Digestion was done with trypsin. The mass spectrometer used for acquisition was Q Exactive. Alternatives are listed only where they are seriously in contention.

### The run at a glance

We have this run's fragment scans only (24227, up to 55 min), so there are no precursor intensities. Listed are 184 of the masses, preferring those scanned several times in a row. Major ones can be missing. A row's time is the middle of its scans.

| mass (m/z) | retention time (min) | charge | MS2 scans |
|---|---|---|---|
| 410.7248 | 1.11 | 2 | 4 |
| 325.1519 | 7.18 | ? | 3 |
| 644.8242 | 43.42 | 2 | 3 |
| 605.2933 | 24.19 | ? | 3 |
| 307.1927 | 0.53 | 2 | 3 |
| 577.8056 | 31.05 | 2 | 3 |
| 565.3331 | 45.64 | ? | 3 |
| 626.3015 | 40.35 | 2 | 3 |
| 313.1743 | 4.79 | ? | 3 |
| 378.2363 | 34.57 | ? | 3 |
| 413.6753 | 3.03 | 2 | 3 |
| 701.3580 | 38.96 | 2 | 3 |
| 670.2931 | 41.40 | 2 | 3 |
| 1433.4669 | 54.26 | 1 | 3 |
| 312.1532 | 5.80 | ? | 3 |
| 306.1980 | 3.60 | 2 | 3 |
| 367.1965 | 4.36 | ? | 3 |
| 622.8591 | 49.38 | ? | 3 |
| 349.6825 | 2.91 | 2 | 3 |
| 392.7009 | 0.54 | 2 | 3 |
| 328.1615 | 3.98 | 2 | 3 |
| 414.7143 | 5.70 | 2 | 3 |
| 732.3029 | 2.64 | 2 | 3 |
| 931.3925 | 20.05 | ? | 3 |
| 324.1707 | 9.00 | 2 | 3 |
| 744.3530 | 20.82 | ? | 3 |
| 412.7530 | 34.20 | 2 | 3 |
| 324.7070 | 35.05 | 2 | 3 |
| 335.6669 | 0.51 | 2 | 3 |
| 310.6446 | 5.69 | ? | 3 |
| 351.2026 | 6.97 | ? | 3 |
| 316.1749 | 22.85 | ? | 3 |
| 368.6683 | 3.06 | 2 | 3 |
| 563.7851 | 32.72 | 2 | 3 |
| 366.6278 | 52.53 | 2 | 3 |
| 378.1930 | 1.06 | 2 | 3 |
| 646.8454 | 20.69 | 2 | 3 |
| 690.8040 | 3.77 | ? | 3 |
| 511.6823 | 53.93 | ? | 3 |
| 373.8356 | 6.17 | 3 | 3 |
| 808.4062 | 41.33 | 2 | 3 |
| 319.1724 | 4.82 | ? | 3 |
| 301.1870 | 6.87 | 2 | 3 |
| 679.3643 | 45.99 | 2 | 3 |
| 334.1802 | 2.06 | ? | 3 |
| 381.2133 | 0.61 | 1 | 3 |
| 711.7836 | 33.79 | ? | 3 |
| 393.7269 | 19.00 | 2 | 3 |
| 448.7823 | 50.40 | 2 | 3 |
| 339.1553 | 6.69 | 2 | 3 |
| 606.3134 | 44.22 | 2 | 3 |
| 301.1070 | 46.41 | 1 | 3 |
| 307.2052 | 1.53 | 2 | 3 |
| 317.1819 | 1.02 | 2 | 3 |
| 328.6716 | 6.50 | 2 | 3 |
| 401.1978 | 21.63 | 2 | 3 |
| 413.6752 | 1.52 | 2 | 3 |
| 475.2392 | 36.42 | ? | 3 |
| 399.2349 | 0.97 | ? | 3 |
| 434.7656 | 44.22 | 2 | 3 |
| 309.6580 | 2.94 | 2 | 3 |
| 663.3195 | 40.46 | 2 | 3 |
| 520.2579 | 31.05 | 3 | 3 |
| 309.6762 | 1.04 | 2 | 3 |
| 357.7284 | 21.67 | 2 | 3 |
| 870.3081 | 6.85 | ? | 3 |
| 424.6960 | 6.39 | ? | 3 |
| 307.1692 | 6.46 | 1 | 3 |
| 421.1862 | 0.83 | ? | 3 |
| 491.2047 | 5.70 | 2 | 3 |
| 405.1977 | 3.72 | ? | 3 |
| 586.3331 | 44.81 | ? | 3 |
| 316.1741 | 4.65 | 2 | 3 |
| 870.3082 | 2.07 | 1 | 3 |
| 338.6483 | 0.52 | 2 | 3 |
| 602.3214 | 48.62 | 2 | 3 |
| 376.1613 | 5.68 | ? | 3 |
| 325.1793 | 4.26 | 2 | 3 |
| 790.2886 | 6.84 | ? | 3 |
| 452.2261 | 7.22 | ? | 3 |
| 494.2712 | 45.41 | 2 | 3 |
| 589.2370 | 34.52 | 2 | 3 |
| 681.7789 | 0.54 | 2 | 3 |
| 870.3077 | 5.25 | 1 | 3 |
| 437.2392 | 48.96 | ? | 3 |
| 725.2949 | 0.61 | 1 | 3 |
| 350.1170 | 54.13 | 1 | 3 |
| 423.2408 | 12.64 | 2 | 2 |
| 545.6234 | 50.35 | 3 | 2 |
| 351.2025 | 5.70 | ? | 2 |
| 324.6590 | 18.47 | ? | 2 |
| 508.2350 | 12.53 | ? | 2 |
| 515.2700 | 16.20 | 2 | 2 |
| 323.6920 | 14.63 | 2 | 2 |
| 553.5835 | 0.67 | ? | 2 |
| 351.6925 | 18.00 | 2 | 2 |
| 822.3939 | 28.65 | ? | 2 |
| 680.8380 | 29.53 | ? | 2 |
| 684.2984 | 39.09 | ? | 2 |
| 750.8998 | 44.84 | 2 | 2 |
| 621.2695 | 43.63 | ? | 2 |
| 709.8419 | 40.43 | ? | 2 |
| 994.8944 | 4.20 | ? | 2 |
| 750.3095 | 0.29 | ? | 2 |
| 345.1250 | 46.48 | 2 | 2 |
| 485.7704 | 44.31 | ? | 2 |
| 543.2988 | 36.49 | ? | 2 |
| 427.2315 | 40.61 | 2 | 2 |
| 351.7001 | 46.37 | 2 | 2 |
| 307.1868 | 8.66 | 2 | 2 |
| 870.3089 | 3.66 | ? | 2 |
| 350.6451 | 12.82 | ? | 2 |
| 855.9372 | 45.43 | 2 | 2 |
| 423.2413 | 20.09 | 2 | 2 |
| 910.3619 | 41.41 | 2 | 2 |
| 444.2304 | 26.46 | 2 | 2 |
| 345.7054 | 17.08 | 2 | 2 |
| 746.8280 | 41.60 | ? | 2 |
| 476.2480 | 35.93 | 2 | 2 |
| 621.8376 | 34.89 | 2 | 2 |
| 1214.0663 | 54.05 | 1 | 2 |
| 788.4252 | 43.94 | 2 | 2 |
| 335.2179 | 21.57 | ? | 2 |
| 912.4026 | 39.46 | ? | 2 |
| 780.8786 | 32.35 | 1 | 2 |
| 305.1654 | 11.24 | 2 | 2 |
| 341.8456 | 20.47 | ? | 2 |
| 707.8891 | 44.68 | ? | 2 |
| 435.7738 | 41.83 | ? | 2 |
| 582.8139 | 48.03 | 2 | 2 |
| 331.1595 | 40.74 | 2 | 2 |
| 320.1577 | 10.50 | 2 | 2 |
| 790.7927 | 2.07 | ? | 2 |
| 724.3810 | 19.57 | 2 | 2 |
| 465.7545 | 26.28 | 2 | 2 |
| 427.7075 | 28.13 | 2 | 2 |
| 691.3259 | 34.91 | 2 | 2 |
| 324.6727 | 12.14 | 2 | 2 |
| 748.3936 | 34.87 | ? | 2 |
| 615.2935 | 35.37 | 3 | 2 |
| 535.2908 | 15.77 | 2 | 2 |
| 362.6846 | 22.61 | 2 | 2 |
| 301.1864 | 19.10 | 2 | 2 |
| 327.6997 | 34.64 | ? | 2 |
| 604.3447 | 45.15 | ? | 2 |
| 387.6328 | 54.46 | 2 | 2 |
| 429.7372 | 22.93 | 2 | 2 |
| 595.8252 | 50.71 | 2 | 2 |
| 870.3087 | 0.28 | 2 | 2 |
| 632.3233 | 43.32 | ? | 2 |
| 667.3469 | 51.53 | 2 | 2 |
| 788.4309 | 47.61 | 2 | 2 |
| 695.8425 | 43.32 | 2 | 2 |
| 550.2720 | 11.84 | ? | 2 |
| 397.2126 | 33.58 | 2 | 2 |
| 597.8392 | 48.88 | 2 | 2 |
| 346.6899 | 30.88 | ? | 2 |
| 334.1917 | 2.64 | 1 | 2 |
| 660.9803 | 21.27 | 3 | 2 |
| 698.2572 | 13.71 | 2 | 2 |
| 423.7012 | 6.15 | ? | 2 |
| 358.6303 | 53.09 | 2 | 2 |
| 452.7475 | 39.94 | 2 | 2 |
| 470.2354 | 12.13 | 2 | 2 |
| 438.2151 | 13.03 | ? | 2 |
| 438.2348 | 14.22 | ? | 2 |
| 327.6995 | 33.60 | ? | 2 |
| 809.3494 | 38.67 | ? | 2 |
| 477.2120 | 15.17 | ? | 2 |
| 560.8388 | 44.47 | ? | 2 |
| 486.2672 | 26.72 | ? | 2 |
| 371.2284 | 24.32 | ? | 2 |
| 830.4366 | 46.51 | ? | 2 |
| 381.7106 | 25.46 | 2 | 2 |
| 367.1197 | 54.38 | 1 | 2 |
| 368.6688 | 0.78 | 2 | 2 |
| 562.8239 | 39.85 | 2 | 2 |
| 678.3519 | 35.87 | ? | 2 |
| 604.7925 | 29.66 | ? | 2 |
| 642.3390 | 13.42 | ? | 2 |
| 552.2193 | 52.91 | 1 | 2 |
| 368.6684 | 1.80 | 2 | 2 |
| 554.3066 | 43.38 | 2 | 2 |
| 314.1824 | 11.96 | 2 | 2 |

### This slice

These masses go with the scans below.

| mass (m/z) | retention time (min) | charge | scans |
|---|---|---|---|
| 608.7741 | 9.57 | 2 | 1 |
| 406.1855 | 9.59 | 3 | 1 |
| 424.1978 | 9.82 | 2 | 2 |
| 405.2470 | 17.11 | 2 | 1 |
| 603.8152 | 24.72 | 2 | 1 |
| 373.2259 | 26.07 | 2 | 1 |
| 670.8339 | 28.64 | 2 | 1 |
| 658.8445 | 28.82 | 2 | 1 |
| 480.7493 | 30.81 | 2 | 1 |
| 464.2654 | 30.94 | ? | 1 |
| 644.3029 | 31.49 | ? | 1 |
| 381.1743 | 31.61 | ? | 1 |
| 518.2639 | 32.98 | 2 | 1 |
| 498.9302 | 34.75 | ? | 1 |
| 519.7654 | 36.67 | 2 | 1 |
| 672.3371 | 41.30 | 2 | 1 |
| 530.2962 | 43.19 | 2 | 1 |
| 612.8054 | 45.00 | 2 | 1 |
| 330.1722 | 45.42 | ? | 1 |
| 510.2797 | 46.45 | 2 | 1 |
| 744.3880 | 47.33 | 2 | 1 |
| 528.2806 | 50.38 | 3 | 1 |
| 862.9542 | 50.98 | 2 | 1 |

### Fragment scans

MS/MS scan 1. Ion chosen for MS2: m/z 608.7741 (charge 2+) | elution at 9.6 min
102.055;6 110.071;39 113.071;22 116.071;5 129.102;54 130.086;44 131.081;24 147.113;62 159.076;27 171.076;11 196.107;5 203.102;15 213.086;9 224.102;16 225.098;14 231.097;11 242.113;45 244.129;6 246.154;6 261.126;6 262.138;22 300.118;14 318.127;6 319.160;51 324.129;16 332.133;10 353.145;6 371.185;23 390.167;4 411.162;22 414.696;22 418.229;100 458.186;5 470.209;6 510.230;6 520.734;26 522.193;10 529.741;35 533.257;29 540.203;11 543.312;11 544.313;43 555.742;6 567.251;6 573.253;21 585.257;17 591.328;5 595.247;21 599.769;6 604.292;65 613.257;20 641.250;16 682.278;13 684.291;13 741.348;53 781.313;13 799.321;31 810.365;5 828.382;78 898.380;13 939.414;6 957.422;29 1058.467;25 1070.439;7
Peak labels:
147.113 → y1 +K
262.138 → y2 +D
319.160 → y3 +G
418.229 → y4 +V
533.257 → y5 +D
604.292 → y6 +A
741.348 → y7 +H
371.185 → y7++
828.382 → y8 +S
414.696 → y8++
957.422 → y9 +E
1058.467 → y10 +T
529.741 → y10++
573.253 → y11++ +S
159.076 → b2 +AS
613.257 → b6
684.291 → b7 +A
799.321 → b8 +D
898.380 → b9 +V
1070.439 → b11 +GD
129.102 → y1-H2O
130.086 → y1-NH3
244.129 → y2-H2O
810.365 → y8-H2O
939.414 → y9-H2O
470.209 → y9-H2O++
520.734 → y10-H2O++
242.113 → b3-H2O
458.186 → b5-H2O
595.247 → b6-H2O
781.313 → b8-H2O
131.081 → a2
585.257 → a6
599.769 → precursor-H2O++
203.102 → int TE-CO
213.086 → int TE-H2O
225.098 → int SH
231.097 → int TE
300.118 → int STE-H2O
318.127 → int STE
324.129 → int HAD
411.162 → int SHAD
102.055 → E immonium
110.071 → H immonium
Likeliest peptide: ASTESHADVGDK
Estimated confidence: 0.99

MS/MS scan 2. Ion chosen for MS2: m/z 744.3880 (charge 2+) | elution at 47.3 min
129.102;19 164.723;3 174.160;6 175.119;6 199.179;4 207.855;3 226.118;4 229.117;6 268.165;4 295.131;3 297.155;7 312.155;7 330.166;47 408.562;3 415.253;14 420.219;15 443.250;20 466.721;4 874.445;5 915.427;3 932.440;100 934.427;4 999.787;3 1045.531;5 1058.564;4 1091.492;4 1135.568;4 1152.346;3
Peak labels:
175.119 → y1 +R
420.219 → y4 +SGT
932.440 → y10
466.721 → y10++
1045.531 → y11 +L
330.166 → b3 +ITD
443.250 → b4 +L
915.427 → y10-NH3
312.155 → b3-H2O
415.253 → a4
229.117 → int DL
268.165 → int LPG
Likeliest peptide: ITDLLPGGSVDSGTR
Estimated confidence: 0.90

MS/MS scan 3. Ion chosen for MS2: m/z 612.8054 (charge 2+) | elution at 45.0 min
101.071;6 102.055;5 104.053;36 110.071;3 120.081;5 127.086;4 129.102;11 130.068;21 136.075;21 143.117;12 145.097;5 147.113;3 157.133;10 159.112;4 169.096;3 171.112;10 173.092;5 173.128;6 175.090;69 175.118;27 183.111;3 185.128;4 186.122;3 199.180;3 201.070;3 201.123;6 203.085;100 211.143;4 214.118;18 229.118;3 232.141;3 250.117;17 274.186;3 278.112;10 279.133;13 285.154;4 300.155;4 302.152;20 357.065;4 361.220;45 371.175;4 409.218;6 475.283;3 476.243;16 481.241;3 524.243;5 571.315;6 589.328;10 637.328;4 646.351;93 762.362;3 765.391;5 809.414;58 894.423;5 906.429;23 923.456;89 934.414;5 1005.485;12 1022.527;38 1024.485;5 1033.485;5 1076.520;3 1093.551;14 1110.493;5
Peak labels:
175.118 → y1 +R
274.186 → y2 +V
361.220 → y3 +S
476.243 → y4 +D
589.328 → y5 +L
646.351 → y6 +G
809.414 → y7 +Y
923.456 → y8 +N
1022.527 → y9 +V
1093.551 → y10 +A
203.085 → b2 +MA
302.152 → b3 +V
571.315 → y5-H2O
906.429 → y8-NH3
1005.485 → y9-NH3
1076.520 → y10-NH3
175.090 → a2
143.117 → int AV-CO
171.112 → int AV
186.122 → int VN-CO
201.123 → int LD-CO
214.118 → int VN
229.118 → int LD
250.117 → int NY-CO
278.112 → int NY
285.154 → int AVN
104.053 → M immonium
136.075 → Y immonium
Likeliest peptide: MAVNYGLDSVR
Estimated confidence: 0.99

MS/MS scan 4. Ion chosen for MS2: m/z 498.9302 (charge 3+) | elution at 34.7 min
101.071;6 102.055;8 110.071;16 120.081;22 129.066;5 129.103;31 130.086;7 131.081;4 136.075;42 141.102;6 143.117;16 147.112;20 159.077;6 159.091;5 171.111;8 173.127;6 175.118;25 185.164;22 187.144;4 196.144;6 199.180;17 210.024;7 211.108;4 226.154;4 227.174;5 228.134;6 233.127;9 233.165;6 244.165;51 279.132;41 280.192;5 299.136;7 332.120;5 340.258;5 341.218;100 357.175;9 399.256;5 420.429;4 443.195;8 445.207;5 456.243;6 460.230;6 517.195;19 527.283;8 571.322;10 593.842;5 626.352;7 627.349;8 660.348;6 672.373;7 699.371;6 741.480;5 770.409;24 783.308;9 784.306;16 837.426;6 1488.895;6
Peak labels:
147.112 → y1 +K
244.165 → y2 +P
341.218 → y3 +P
171.111 → y3++
527.283 → y5 +AD
626.352 → y6 +V
228.134 → b2 +VQ
357.175 → b3 +E
456.243 → b4 +V
129.103 → y1-H2O
130.086 → y1-NH3
226.154 → y2-H2O
211.108 → b2-NH3
101.071 → Q immonium
102.055 → E immonium
Likeliest peptide: VQEVEANVVADPPK
Estimated confidence: 0.99

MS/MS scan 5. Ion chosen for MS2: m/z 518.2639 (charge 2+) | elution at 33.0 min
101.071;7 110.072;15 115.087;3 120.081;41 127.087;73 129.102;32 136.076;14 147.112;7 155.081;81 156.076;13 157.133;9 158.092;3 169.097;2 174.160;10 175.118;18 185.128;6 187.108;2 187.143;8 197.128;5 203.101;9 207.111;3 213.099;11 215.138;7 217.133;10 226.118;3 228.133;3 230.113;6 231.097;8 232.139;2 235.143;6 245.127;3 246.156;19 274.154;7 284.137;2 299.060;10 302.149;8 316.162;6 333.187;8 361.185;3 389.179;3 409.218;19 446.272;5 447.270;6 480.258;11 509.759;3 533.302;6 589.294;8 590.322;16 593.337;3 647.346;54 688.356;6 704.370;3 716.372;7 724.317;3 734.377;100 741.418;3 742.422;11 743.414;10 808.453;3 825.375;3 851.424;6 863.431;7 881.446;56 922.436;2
Peak labels:
175.118 → y1 +R
333.187 → y3 +GT
446.272 → y4 +I
533.302 → y5 +S
590.322 → y6 +G
647.346 → y7 +G
734.377 → y8 +S
881.446 → y9 +F
155.081 → b2 +GP
302.149 → b3 +F
389.179 → b4 +S
158.092 → y1-NH3
316.162 → y3-NH3
716.372 → y8-H2O
863.431 → y9-H2O
284.137 → b3-H2O
127.087 → a2
274.154 → a3
361.185 → a4
217.133 → int PF-CO
245.127 → int PF
120.081 → F immonium
Likeliest peptide: GPFSGGSIGTR
Estimated confidence: 0.99

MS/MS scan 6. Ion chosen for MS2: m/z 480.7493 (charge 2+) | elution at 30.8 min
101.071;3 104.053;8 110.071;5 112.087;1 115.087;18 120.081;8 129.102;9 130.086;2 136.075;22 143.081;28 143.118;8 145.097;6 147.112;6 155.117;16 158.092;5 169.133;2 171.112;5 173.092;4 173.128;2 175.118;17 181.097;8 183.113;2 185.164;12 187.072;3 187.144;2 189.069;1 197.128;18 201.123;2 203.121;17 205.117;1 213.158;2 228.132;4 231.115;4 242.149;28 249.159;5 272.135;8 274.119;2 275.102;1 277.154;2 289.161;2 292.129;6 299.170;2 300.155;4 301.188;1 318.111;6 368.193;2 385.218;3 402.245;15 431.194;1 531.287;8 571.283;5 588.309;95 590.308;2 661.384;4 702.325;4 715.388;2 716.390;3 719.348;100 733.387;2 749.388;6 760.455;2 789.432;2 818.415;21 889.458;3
Peak labels:
175.118 → y1 +R
289.161 → y2 +N
402.245 → y3 +L
531.287 → y4 +E
588.309 → y5 +G
719.348 → y6 +M
818.415 → y7 +V
889.458 → y8 +A
143.081 → b2 +AA
242.149 → b3 +V
158.092 → y1-NH3
272.135 → y2-NH3
385.218 → y3-NH3
571.283 → y5-NH3
702.325 → y6-NH3
115.087 → a2
143.118 → int AV-CO
171.112 → int AV
187.072 → int GE
189.069 → int MG
203.121 → int VM-CO
228.132 → int LN
231.115 → int VM
300.155 → int GEL
318.111 → int MGE
431.194 → int MGEL
104.053 → M immonium
112.087 → R-NH3 immonium
Likeliest peptide: AAVMGELNR
Estimated confidence: 0.99

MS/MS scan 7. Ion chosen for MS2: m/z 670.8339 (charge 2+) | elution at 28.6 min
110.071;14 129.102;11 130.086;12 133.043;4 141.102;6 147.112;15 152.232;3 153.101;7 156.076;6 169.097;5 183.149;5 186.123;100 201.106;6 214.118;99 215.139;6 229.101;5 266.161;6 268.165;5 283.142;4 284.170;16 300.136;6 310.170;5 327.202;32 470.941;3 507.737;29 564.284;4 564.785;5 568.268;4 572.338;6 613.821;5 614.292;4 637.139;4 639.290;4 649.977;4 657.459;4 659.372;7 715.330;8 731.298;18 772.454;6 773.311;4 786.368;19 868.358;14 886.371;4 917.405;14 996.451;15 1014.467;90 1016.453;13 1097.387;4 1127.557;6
Peak labels:
147.112 → y1 +K
284.170 → y2 +H
614.292 → y5 +SQD
715.330 → y6 +T
786.368 → y7 +A
917.405 → y8 +M
1014.467 → y9 +P
507.737 → y9++
1127.557 → y10 +L
564.284 → y10++
613.821 → y11++ +V
214.118 → b2 +NV
327.202 → b3 +L
129.102 → y1-H2O
130.086 → y1-NH3
266.161 → y2-H2O
996.451 → y9-H2O
310.170 → b3-NH3
186.123 → a2
201.106 → int PM-CO
229.101 → int PM
300.136 → int PMA
110.071 → H immonium
564.785 → y10++ M+1
Likeliest peptide: NVLPMATSQDHK
Estimated confidence: 0.99

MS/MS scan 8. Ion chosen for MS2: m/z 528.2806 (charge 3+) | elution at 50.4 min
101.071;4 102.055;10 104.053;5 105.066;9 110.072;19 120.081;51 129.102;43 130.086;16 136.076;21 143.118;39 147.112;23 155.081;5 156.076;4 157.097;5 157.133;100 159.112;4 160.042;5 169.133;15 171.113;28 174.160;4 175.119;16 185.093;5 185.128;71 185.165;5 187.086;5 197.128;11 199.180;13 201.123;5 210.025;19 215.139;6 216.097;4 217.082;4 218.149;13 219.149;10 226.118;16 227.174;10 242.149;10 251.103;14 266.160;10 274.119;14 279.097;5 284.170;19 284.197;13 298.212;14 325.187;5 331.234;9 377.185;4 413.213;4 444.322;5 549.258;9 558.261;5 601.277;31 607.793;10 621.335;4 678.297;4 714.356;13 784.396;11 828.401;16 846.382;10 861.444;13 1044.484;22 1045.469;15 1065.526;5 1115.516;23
Peak labels:
147.112 → y1 +K
284.170 → y2 +H
413.213 → y3 +E
601.277 → y5 +GM
714.356 → y6 +L
828.401 → y7 +N
1044.484 → y9 +SE
1115.516 → y10 +A
558.261 → y10++
607.793 → y11++ +V
185.128 → b2 +AL
298.212 → b3 +L
129.102 → y1-H2O
130.086 → y1-NH3
266.160 → y2-H2O
549.258 → y10-H2O++
157.133 → a2
143.118 → int AV-CO
171.113 → int AV
199.180 → int LL-CO
217.082 → int SE
227.174 → int LL
242.149 → int AVA
284.197 → int LAV
102.055 → E immonium
104.053 → M immonium
110.072 → H immonium
Likeliest peptide: ALLAVASENLGMEHK
Estimated confidence: 0.99

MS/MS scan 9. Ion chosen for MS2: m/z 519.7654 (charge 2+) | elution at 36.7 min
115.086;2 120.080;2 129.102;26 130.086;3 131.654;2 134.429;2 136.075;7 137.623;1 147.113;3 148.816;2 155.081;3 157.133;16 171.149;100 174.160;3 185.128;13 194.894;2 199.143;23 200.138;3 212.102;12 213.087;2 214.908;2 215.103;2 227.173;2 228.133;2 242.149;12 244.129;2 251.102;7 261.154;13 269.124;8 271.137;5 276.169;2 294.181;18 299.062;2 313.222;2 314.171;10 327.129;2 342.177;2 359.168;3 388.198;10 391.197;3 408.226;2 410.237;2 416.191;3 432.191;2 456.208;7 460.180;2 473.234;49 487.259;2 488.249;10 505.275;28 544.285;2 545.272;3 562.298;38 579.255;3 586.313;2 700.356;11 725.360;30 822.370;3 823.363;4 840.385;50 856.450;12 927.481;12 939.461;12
Peak labels:
147.113 → y1 +K
294.181 → y2 +F
408.226 → y3 +N
505.275 → y4 +P
562.298 → y5 +G
725.360 → y6 +Y
840.385 → y7 +D
939.461 → y8 +V
199.143 → b2 +VV
314.171 → b3 +D
129.102 → y1-H2O
130.086 → y1-NH3
276.169 → y2-H2O
391.197 → y3-NH3
488.249 → y4-NH3
545.272 → y5-NH3
822.370 → y7-H2O
823.363 → y7-NH3
171.149 → a2
155.081 → int GP
212.102 → int PN
215.103 → int VD
269.124 → int GPN
359.168 → int PNF
416.191 → int GPNF
120.080 → F immonium
136.075 → Y immonium
Likeliest peptide: VVDYGPNFK
Estimated confidence: 0.99

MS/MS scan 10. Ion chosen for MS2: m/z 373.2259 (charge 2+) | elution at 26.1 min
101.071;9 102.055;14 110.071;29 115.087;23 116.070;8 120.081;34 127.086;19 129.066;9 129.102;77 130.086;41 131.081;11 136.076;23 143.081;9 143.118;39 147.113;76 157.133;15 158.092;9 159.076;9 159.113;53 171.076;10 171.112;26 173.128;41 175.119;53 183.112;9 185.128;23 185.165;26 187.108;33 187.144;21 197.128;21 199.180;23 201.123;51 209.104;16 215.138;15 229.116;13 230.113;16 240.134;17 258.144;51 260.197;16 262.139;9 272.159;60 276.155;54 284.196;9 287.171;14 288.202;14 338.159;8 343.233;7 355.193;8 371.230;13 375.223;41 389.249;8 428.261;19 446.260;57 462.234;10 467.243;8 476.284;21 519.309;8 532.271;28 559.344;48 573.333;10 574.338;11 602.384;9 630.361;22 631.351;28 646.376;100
Peak labels:
147.113 → y1 +K
260.197 → y2 +I
375.223 → y3 +D
446.260 → y4 +A
559.344 → y5 +L
187.108 → b2 +SV
371.230 → b4 +LA
129.102 → y1-H2O
130.086 → y1-NH3
159.113 → a2
343.233 → a4
284.196 → int VLA
Likeliest peptide: SVLADIK
Estimated confidence: 0.45
Not ruled out: VAISVEK - 0.15; VSALEVK - 0.15
The fragments do not clearly separate these candidates.

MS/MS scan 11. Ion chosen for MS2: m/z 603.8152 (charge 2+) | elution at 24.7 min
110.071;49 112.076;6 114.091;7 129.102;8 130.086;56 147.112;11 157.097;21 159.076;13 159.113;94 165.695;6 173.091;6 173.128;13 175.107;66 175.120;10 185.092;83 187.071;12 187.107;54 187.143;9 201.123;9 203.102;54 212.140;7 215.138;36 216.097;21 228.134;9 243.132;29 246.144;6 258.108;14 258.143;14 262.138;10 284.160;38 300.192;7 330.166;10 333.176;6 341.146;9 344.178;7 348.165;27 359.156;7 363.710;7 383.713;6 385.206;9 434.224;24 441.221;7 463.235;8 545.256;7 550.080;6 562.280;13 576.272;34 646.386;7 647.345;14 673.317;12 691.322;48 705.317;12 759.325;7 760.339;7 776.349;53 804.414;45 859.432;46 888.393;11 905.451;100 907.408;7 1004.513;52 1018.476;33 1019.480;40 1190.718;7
Peak labels:
147.112 → y1 +K
262.138 → y2 +D
333.176 → y3 +A
434.224 → y4 +T
562.280 → y5 +Q
691.322 → y6 +E
804.414 → y7 +I
905.451 → y8 +T
1004.513 → y9 +V
203.102 → b2 +TT
129.102 → y1-H2O
130.086 → y1-NH3
545.256 → y5-NH3
673.317 → y6-H2O
185.092 → b2-H2O
284.160 → b3-H2O
385.206 → b4-H2O
175.107 → a2
159.076 → int AD-CO
173.091 → int TA
173.128 → int TV-CO
187.071 → int AD
187.143 → int TI-CO
201.123 → int TV
215.138 → int TI
243.132 → int IE
258.108 → int EQ
341.146 → int EQT-H2O
344.178 → int TIE
359.156 → int EQT
Likeliest peptide: TTVTIEQTADK
Estimated confidence: 0.99

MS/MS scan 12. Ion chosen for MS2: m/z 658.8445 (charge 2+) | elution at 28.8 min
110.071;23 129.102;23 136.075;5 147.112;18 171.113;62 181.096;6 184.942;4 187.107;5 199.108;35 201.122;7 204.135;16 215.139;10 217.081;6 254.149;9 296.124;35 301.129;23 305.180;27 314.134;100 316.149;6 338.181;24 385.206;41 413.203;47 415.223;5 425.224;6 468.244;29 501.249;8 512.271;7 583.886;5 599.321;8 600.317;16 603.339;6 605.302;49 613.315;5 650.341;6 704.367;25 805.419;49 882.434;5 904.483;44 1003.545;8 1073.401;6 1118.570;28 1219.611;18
Peak labels:
147.112 → y1 +K
204.135 → y2 +G
305.180 → y3 +T
468.244 → y4 +Y
605.302 → y5 +H
704.367 → y6 +V
805.419 → y7 +T
904.483 → y8 +V
1003.545 → y9 +V
1118.570 → y10 +D
1219.611 → y11 +T
199.108 → b2 +PT
314.134 → b3 +D
413.203 → b4 +V
512.271 → b5 +V
613.315 → b6 +T
425.224 → b8++ +VH
129.102 → y1-H2O
187.107 → y2-NH3
181.096 → b2-H2O
296.124 → b3-H2O
171.113 → a2
385.206 → a4
650.341 → precursor-NH3++
201.122 → int VT
217.081 → int TD
301.129 → int HY
316.149 → int TDV
338.181 → int TVH
110.071 → H immonium
136.075 → Y immonium
Likeliest peptide: PTDVVTVHYTGK
Estimated confidence: 0.99

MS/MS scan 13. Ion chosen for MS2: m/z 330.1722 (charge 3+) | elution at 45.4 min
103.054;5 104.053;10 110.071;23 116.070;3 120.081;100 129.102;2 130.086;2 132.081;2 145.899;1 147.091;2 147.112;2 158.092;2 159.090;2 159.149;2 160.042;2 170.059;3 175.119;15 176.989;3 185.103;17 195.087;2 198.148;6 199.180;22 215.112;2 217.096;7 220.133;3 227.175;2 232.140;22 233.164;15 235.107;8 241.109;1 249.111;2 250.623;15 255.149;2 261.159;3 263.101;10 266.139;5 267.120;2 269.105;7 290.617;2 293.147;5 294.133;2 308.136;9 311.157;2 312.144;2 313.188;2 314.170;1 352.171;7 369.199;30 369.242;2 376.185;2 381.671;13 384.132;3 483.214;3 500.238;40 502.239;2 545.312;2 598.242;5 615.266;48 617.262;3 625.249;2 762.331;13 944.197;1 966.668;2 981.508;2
Peak labels:
175.119 → y1 +R
232.140 → y2 +G
369.199 → y3 +H
185.103 → y3++
500.238 → y4 +M
250.623 → y4++
615.266 → y5 +D
308.136 → y5++
762.331 → y6 +F
381.671 → y6++
227.175 → b2 +LL
158.092 → y1-NH3
215.112 → y2-NH3
352.171 → y3-NH3
483.214 → y4-NH3
598.242 → y5-NH3
199.180 → a2
195.087 → int HG
233.164 → int LF-CO
235.107 → int FD-CO
241.109 → int MH-CO
261.159 → int LF
263.101 → int FD
269.105 → int MH
376.185 → int LFD
384.132 → int DMH
104.053 → M immonium
110.071 → H immonium
120.081 → F immonium
Likeliest peptide: LLFDMHGR
Estimated confidence: 0.99

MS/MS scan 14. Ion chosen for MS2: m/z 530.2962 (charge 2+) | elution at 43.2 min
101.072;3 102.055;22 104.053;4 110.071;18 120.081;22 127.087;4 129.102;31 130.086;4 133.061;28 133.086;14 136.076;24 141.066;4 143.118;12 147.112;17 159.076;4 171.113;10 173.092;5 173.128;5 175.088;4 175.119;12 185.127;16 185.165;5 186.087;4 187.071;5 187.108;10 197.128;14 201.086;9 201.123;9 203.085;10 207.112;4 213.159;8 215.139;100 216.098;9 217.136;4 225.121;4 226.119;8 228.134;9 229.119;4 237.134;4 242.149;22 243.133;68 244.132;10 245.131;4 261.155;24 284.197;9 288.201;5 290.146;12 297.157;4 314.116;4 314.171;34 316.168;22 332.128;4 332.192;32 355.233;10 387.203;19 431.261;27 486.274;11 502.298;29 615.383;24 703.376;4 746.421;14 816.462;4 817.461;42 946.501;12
Peak labels:
147.112 → y1 +K
261.155 → y2 +N
332.192 → y3 +A
431.261 → y4 +V
502.298 → y5 +A
615.383 → y6 +L
746.421 → y7 +M
817.461 → y8 +A
946.501 → y9 +E
243.133 → b2 +LE
314.171 → b3 +A
129.102 → y1-H2O
130.086 → y1-NH3
244.132 → y2-NH3
225.121 → b2-H2O
215.139 → a2
143.118 → int AV-CO
171.113 → int AV
173.092 → int EA-CO
175.088 → int AM-CO
185.127 → int LA
186.087 → int AN
201.086 → int EA
203.085 → int AM
217.136 → int ML-CO
242.149 → int AVA
245.131 → int ML
284.197 → int LAV
314.116 → int EAM-H2O
316.168 → int AML
332.128 → int EAM
355.233 → int LAVA
387.203 → int AMLA
102.055 → E immonium
104.053 → M immonium
Likeliest peptide: LEAMLAVANK
Estimated confidence: 0.99

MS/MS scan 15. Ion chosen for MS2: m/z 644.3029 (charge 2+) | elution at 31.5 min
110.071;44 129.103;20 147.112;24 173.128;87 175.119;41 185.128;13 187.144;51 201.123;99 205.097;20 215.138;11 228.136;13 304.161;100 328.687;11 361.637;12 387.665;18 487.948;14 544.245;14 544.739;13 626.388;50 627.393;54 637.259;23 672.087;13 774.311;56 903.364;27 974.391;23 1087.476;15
Peak labels:
175.119 → y1 +R
304.161 → y2 +E
637.259 → y5 +MSD
774.311 → y6 +H
387.665 → y6++
903.364 → y7 +E
974.391 → y8 +A
1087.476 → y9 +L
544.245 → y9++
201.123 → b2 +SL
173.128 → a2
185.128 → int LA
110.071 → H immonium
Likeliest peptide: SLLAEHMSDER
Estimated confidence: 0.99

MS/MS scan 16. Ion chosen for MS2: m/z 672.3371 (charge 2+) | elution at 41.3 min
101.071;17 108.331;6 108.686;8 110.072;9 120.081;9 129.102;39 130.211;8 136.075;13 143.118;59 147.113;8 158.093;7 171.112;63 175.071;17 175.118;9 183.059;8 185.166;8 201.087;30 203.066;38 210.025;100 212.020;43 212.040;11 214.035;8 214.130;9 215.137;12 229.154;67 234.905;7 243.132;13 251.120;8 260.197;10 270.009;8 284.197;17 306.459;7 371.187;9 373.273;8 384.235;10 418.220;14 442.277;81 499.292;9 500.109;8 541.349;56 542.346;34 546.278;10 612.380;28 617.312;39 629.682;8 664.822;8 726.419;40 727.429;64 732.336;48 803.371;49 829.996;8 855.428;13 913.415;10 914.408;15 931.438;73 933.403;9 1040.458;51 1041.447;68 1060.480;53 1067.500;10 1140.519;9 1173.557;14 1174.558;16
Peak labels:
175.118 → y1 +R
418.220 → y3 +GW
546.278 → y4 +Q
617.312 → y5 +A
732.336 → y6 +D
803.371 → y7 +A
931.438 → y8 +Q
1060.480 → y9 +E
1173.557 → y10 +L
171.112 → b2 +AV
284.197 → b3 +L
158.093 → y1-NH3
913.415 → y8-H2O
914.408 → y8-NH3
143.118 → a2
101.071 → Q immonium
1174.558 → y10 M+1
Likeliest peptide: AVLEQADAQGWR
Estimated confidence: 0.99

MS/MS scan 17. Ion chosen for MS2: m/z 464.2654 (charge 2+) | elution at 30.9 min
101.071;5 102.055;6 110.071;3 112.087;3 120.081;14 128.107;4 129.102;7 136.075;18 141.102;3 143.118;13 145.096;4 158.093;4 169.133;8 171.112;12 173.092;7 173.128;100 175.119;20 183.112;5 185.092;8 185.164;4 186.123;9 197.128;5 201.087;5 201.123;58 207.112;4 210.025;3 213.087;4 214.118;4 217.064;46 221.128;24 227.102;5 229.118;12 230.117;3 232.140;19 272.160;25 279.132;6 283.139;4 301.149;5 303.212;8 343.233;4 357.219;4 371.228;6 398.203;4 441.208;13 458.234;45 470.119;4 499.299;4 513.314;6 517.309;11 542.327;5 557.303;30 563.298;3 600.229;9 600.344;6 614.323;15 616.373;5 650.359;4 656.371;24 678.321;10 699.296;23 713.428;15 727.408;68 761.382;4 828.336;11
Peak labels:
175.119 → y1 +R
232.140 → y2 +G
458.234 → y4 +PE
557.303 → y5 +V
656.371 → y6 +V
727.408 → y7 +A
201.123 → b2 +SI
272.160 → b3 +A
371.228 → b4 +V
158.093 → y1-NH3
441.208 → y4-NH3
183.112 → b2-H2O
173.128 → a2
343.233 → a4
143.118 → int AV-CO
169.133 → int VP-CO
171.112 → int AV
197.128 → int VP
227.102 → int PE
102.055 → E immonium
112.087 → R-NH3 immonium
Likeliest peptide: SIAVVPEGR
Estimated confidence: 0.99

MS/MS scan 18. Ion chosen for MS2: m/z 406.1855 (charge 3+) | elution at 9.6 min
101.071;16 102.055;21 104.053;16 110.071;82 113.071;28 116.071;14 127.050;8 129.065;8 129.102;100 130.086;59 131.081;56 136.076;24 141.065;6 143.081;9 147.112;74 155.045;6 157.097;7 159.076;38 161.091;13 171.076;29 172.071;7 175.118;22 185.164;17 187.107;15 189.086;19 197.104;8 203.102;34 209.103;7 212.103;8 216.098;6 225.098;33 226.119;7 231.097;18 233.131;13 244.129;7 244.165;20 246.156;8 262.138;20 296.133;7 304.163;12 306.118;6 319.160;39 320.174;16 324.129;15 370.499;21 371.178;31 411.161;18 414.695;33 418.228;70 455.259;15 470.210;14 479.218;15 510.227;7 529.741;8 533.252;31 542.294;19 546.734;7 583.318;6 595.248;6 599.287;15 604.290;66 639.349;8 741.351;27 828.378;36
The same neutral mass as scan 1, in a different charge state and at about the same time. Recurring here: scan 1's y4, y5, y6, y7, y7++, y8, y8++ and y10++.
Peak labels:
147.112 → y1 +K
262.138 → y2 +D
319.160 → y3 +G
418.228 → y4 +V
533.252 → y5 +D
604.290 → y6 +A
741.351 → y7 +H
371.178 → y7++
828.378 → y8 +S
414.695 → y8++
479.218 → y9++ +E
529.741 → y10++ +T
159.076 → b2 +AS
129.102 → y1-H2O
130.086 → y1-NH3
244.129 → y2-H2O
470.210 → y9-H2O++
141.065 → b2-H2O
595.248 → b6-H2O
131.081 → a2
157.097 → int VG
161.091 → int ST-CO
171.076 → int ST-H2O
189.086 → int ST
197.104 → int SH-CO
203.102 → int TE-CO
209.103 → int HA
225.098 → int SH
231.097 → int TE
296.133 → int SHA
324.129 → int HAD
411.161 → int SHAD
102.055 → E immonium
110.071 → H immonium
Likeliest peptide: ASTESHADVGDK
Estimated confidence: 0.99

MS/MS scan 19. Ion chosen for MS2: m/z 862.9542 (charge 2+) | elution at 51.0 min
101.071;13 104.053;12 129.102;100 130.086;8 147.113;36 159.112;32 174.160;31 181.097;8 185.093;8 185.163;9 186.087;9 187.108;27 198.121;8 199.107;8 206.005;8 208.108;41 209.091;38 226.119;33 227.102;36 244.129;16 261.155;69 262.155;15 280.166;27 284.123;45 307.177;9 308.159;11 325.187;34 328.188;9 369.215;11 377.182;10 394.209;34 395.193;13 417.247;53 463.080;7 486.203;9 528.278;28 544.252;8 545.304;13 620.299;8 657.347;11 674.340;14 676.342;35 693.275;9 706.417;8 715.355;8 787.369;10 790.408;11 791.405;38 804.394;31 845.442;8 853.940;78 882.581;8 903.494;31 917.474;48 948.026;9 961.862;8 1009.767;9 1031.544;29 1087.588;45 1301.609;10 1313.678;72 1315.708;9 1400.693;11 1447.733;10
Peak labels:
147.113 → y1 +K
261.155 → y2 +N
417.247 → y4 +GV
545.304 → y5 +Q
676.342 → y6 +M
804.394 → y7 +Q
917.474 → y8 +I
1087.588 → y10 +GI
1313.678 → y12 +PE
657.347 → y12++
226.119 → b2 +QP
325.187 → b3 +V
129.102 → y1-H2O
130.086 → y1-NH3
244.129 → y2-NH3
528.278 → y5-NH3
787.369 → y7-NH3
208.108 → b2-H2O
209.091 → b2-NH3
307.177 → b3-H2O
308.159 → b3-NH3
394.209 → b4-H2O
395.193 → b4-NH3
620.299 → b6-H2O
790.408 → b8-H2O
903.494 → b9-H2O
1031.544 → b10-H2O
1447.733 → b14-NH3
101.071 → a1
198.121 → a2
853.940 → precursor-H2O++
159.112 → int VS-CO
185.093 → int SP
186.087 → int QG
187.108 → int VS
199.107 → int PE-CO
227.102 → int PE
284.123 → int PEG
104.053 → M immonium
Likeliest peptide: QPVSPEGIIQMQGVNK
Estimated confidence: 0.99

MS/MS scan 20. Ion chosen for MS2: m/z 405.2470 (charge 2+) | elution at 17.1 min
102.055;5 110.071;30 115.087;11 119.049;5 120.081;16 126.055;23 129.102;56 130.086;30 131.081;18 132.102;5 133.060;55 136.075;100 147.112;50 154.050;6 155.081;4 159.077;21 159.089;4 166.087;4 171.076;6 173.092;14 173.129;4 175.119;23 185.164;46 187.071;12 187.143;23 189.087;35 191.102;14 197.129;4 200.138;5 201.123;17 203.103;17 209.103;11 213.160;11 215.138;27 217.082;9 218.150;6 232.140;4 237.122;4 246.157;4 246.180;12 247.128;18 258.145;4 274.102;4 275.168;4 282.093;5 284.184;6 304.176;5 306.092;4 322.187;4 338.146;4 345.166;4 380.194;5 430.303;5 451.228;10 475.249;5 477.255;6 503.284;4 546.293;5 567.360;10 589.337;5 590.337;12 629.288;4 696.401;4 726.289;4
Peak labels:
147.112 → y1 +K
246.180 → y2 +V
430.303 → y4 +AL
567.360 → y5 +H
284.184 → y5++
696.401 → y6 +E
380.194 → b3 +LEH
451.228 → b4 +A
129.102 → y1-H2O
130.086 → y1-NH3
215.138 → a2
322.187 → int HAL
338.146 → int EHA
102.055 → E immonium
110.071 → H immonium
Likeliest peptide: LEHALVK
Estimated confidence: 0.90

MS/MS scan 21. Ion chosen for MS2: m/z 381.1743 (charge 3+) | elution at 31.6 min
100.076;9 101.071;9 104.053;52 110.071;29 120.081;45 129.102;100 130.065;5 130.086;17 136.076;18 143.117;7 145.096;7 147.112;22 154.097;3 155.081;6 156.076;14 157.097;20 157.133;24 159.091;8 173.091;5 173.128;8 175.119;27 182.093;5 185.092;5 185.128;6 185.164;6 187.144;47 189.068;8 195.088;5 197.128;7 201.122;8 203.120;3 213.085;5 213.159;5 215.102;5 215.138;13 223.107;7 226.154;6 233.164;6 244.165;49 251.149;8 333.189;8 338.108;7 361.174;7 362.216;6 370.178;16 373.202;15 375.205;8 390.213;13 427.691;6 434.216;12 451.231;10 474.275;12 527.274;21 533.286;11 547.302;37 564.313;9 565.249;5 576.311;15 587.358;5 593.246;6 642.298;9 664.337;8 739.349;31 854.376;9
Peak labels:
147.112 → y1 +K
333.189 → y2 +W
390.213 → y3 +G
527.274 → y4 +H
642.298 → y5 +D
739.349 → y6 +P
370.178 → y6++
854.376 → y7 +D
427.691 → y7++
189.068 → b2 +MG
129.102 → y1-H2O
130.086 → y1-NH3
361.174 → y6-H2O++
593.246 → int PDHGW
104.053 → M immonium
110.071 → H immonium
159.091 → W immonium
Likeliest peptide: MGVDPDHGWK
Estimated confidence: 0.99

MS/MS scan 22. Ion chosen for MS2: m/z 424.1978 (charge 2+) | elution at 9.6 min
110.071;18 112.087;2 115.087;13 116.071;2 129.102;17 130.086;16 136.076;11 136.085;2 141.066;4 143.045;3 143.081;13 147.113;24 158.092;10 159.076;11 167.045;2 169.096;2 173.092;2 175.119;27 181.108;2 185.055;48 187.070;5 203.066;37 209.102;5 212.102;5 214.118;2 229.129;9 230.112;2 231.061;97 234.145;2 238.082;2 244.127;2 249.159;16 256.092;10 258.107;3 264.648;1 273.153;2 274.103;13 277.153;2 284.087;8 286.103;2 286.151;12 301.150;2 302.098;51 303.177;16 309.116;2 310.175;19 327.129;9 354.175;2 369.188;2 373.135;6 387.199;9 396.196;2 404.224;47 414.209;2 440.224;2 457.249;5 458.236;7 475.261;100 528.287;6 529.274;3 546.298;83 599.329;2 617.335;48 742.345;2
Peak labels:
175.119 → y1 +R
303.177 → y3 +GA
404.224 → y4 +T
475.261 → y5 +A
546.298 → y6 +A
617.335 → y7 +A
231.061 → b2 +DD
302.098 → b3 +A
373.135 → b4 +A
158.092 → y1-NH3
229.129 → y2-NH3
286.151 → y3-NH3
387.199 → y4-NH3
457.249 → y5-H2O
458.236 → y5-NH3
528.287 → y6-H2O
529.274 → y6-NH3
264.648 → y6-H2O++
599.329 → y7-H2O
284.087 → b3-H2O
203.066 → a2
274.103 → a3
115.087 → int AA-CO
141.066 → int TG-H2O
143.081 → int AA
159.076 → int TG
173.092 → int AT
187.070 → int DA
212.102 → int ATG-H2O
214.118 → int AAA
230.112 → int ATG
244.127 → int AAT
258.107 → int DAA
301.150 → int AATG
112.087 → R-NH3 immonium
Likeliest peptide: DDAAATGAR
Estimated confidence: 0.99

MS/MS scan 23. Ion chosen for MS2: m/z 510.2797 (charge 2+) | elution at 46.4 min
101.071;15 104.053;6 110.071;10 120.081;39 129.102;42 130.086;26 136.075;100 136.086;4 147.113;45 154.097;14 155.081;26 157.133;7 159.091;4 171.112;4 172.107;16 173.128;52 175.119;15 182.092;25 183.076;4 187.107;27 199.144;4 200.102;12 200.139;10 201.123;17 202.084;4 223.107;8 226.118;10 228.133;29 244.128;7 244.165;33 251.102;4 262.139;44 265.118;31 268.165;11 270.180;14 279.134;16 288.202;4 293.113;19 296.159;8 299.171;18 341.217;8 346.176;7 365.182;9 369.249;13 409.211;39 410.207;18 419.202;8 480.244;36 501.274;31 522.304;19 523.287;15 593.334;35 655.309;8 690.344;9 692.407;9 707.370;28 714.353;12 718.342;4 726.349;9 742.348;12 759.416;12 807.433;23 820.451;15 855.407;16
Peak labels:
147.113 → y1 +K
262.139 → y2 +D
409.211 → y3 +F
480.244 → y4 +A
593.334 → y5 +L
707.370 → y6 +N
820.451 → y7 +I
200.102 → b2 +QA
129.102 → y1-H2O
130.086 → y1-NH3
244.128 → y2-H2O
690.344 → y6-NH3
182.092 → b2-H2O
183.076 → b2-NH3
296.159 → b3-NH3
410.207 → b4-NH3
522.304 → b5-H2O
523.287 → b5-NH3
101.071 → a1
172.107 → a2
501.274 → precursor-H2O++
200.139 → int IN-CO
228.133 → int IN
299.171 → int AIN
341.217 → int INL
120.081 → F immonium
Likeliest peptide: QAINLAFDK
Estimated confidence: 0.99

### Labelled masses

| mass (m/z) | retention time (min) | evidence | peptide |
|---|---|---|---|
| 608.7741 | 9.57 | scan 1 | ASTESHADVGDK |
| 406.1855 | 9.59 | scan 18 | ASTESHADVGDK |
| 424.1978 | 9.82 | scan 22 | DDAAATGAR |
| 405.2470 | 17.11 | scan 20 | LEHALVK |
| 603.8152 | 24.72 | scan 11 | TTVTIEQTADK |
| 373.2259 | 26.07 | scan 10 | SVLADIK (only a guess) |
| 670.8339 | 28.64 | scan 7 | NVLPMATSQDHK |
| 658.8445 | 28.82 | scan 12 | PTDVVTVHYTGK |
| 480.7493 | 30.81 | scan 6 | AAVMGELNR |
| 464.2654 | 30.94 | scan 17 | SIAVVPEGR |
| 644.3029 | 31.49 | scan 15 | SLLAEHMSDER |
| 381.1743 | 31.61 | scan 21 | MGVDPDHGWK |
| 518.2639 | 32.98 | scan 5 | GPFSGGSIGTR |
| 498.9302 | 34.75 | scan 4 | VQEVEANVVADPPK |
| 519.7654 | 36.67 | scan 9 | VVDYGPNFK |
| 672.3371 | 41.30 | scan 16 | AVLEQADAQGWR |
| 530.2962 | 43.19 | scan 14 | LEAMLAVANK |
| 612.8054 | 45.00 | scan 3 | MAVNYGLDSVR |
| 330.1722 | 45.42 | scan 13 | LLFDMHGR |
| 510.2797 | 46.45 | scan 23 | QAINLAFDK |
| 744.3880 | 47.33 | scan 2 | ITDLLPGGSVDSGTR |
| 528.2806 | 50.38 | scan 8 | ALLAVASENLGMEHK |
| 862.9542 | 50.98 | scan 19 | QPVSPEGIIQMQGVNK |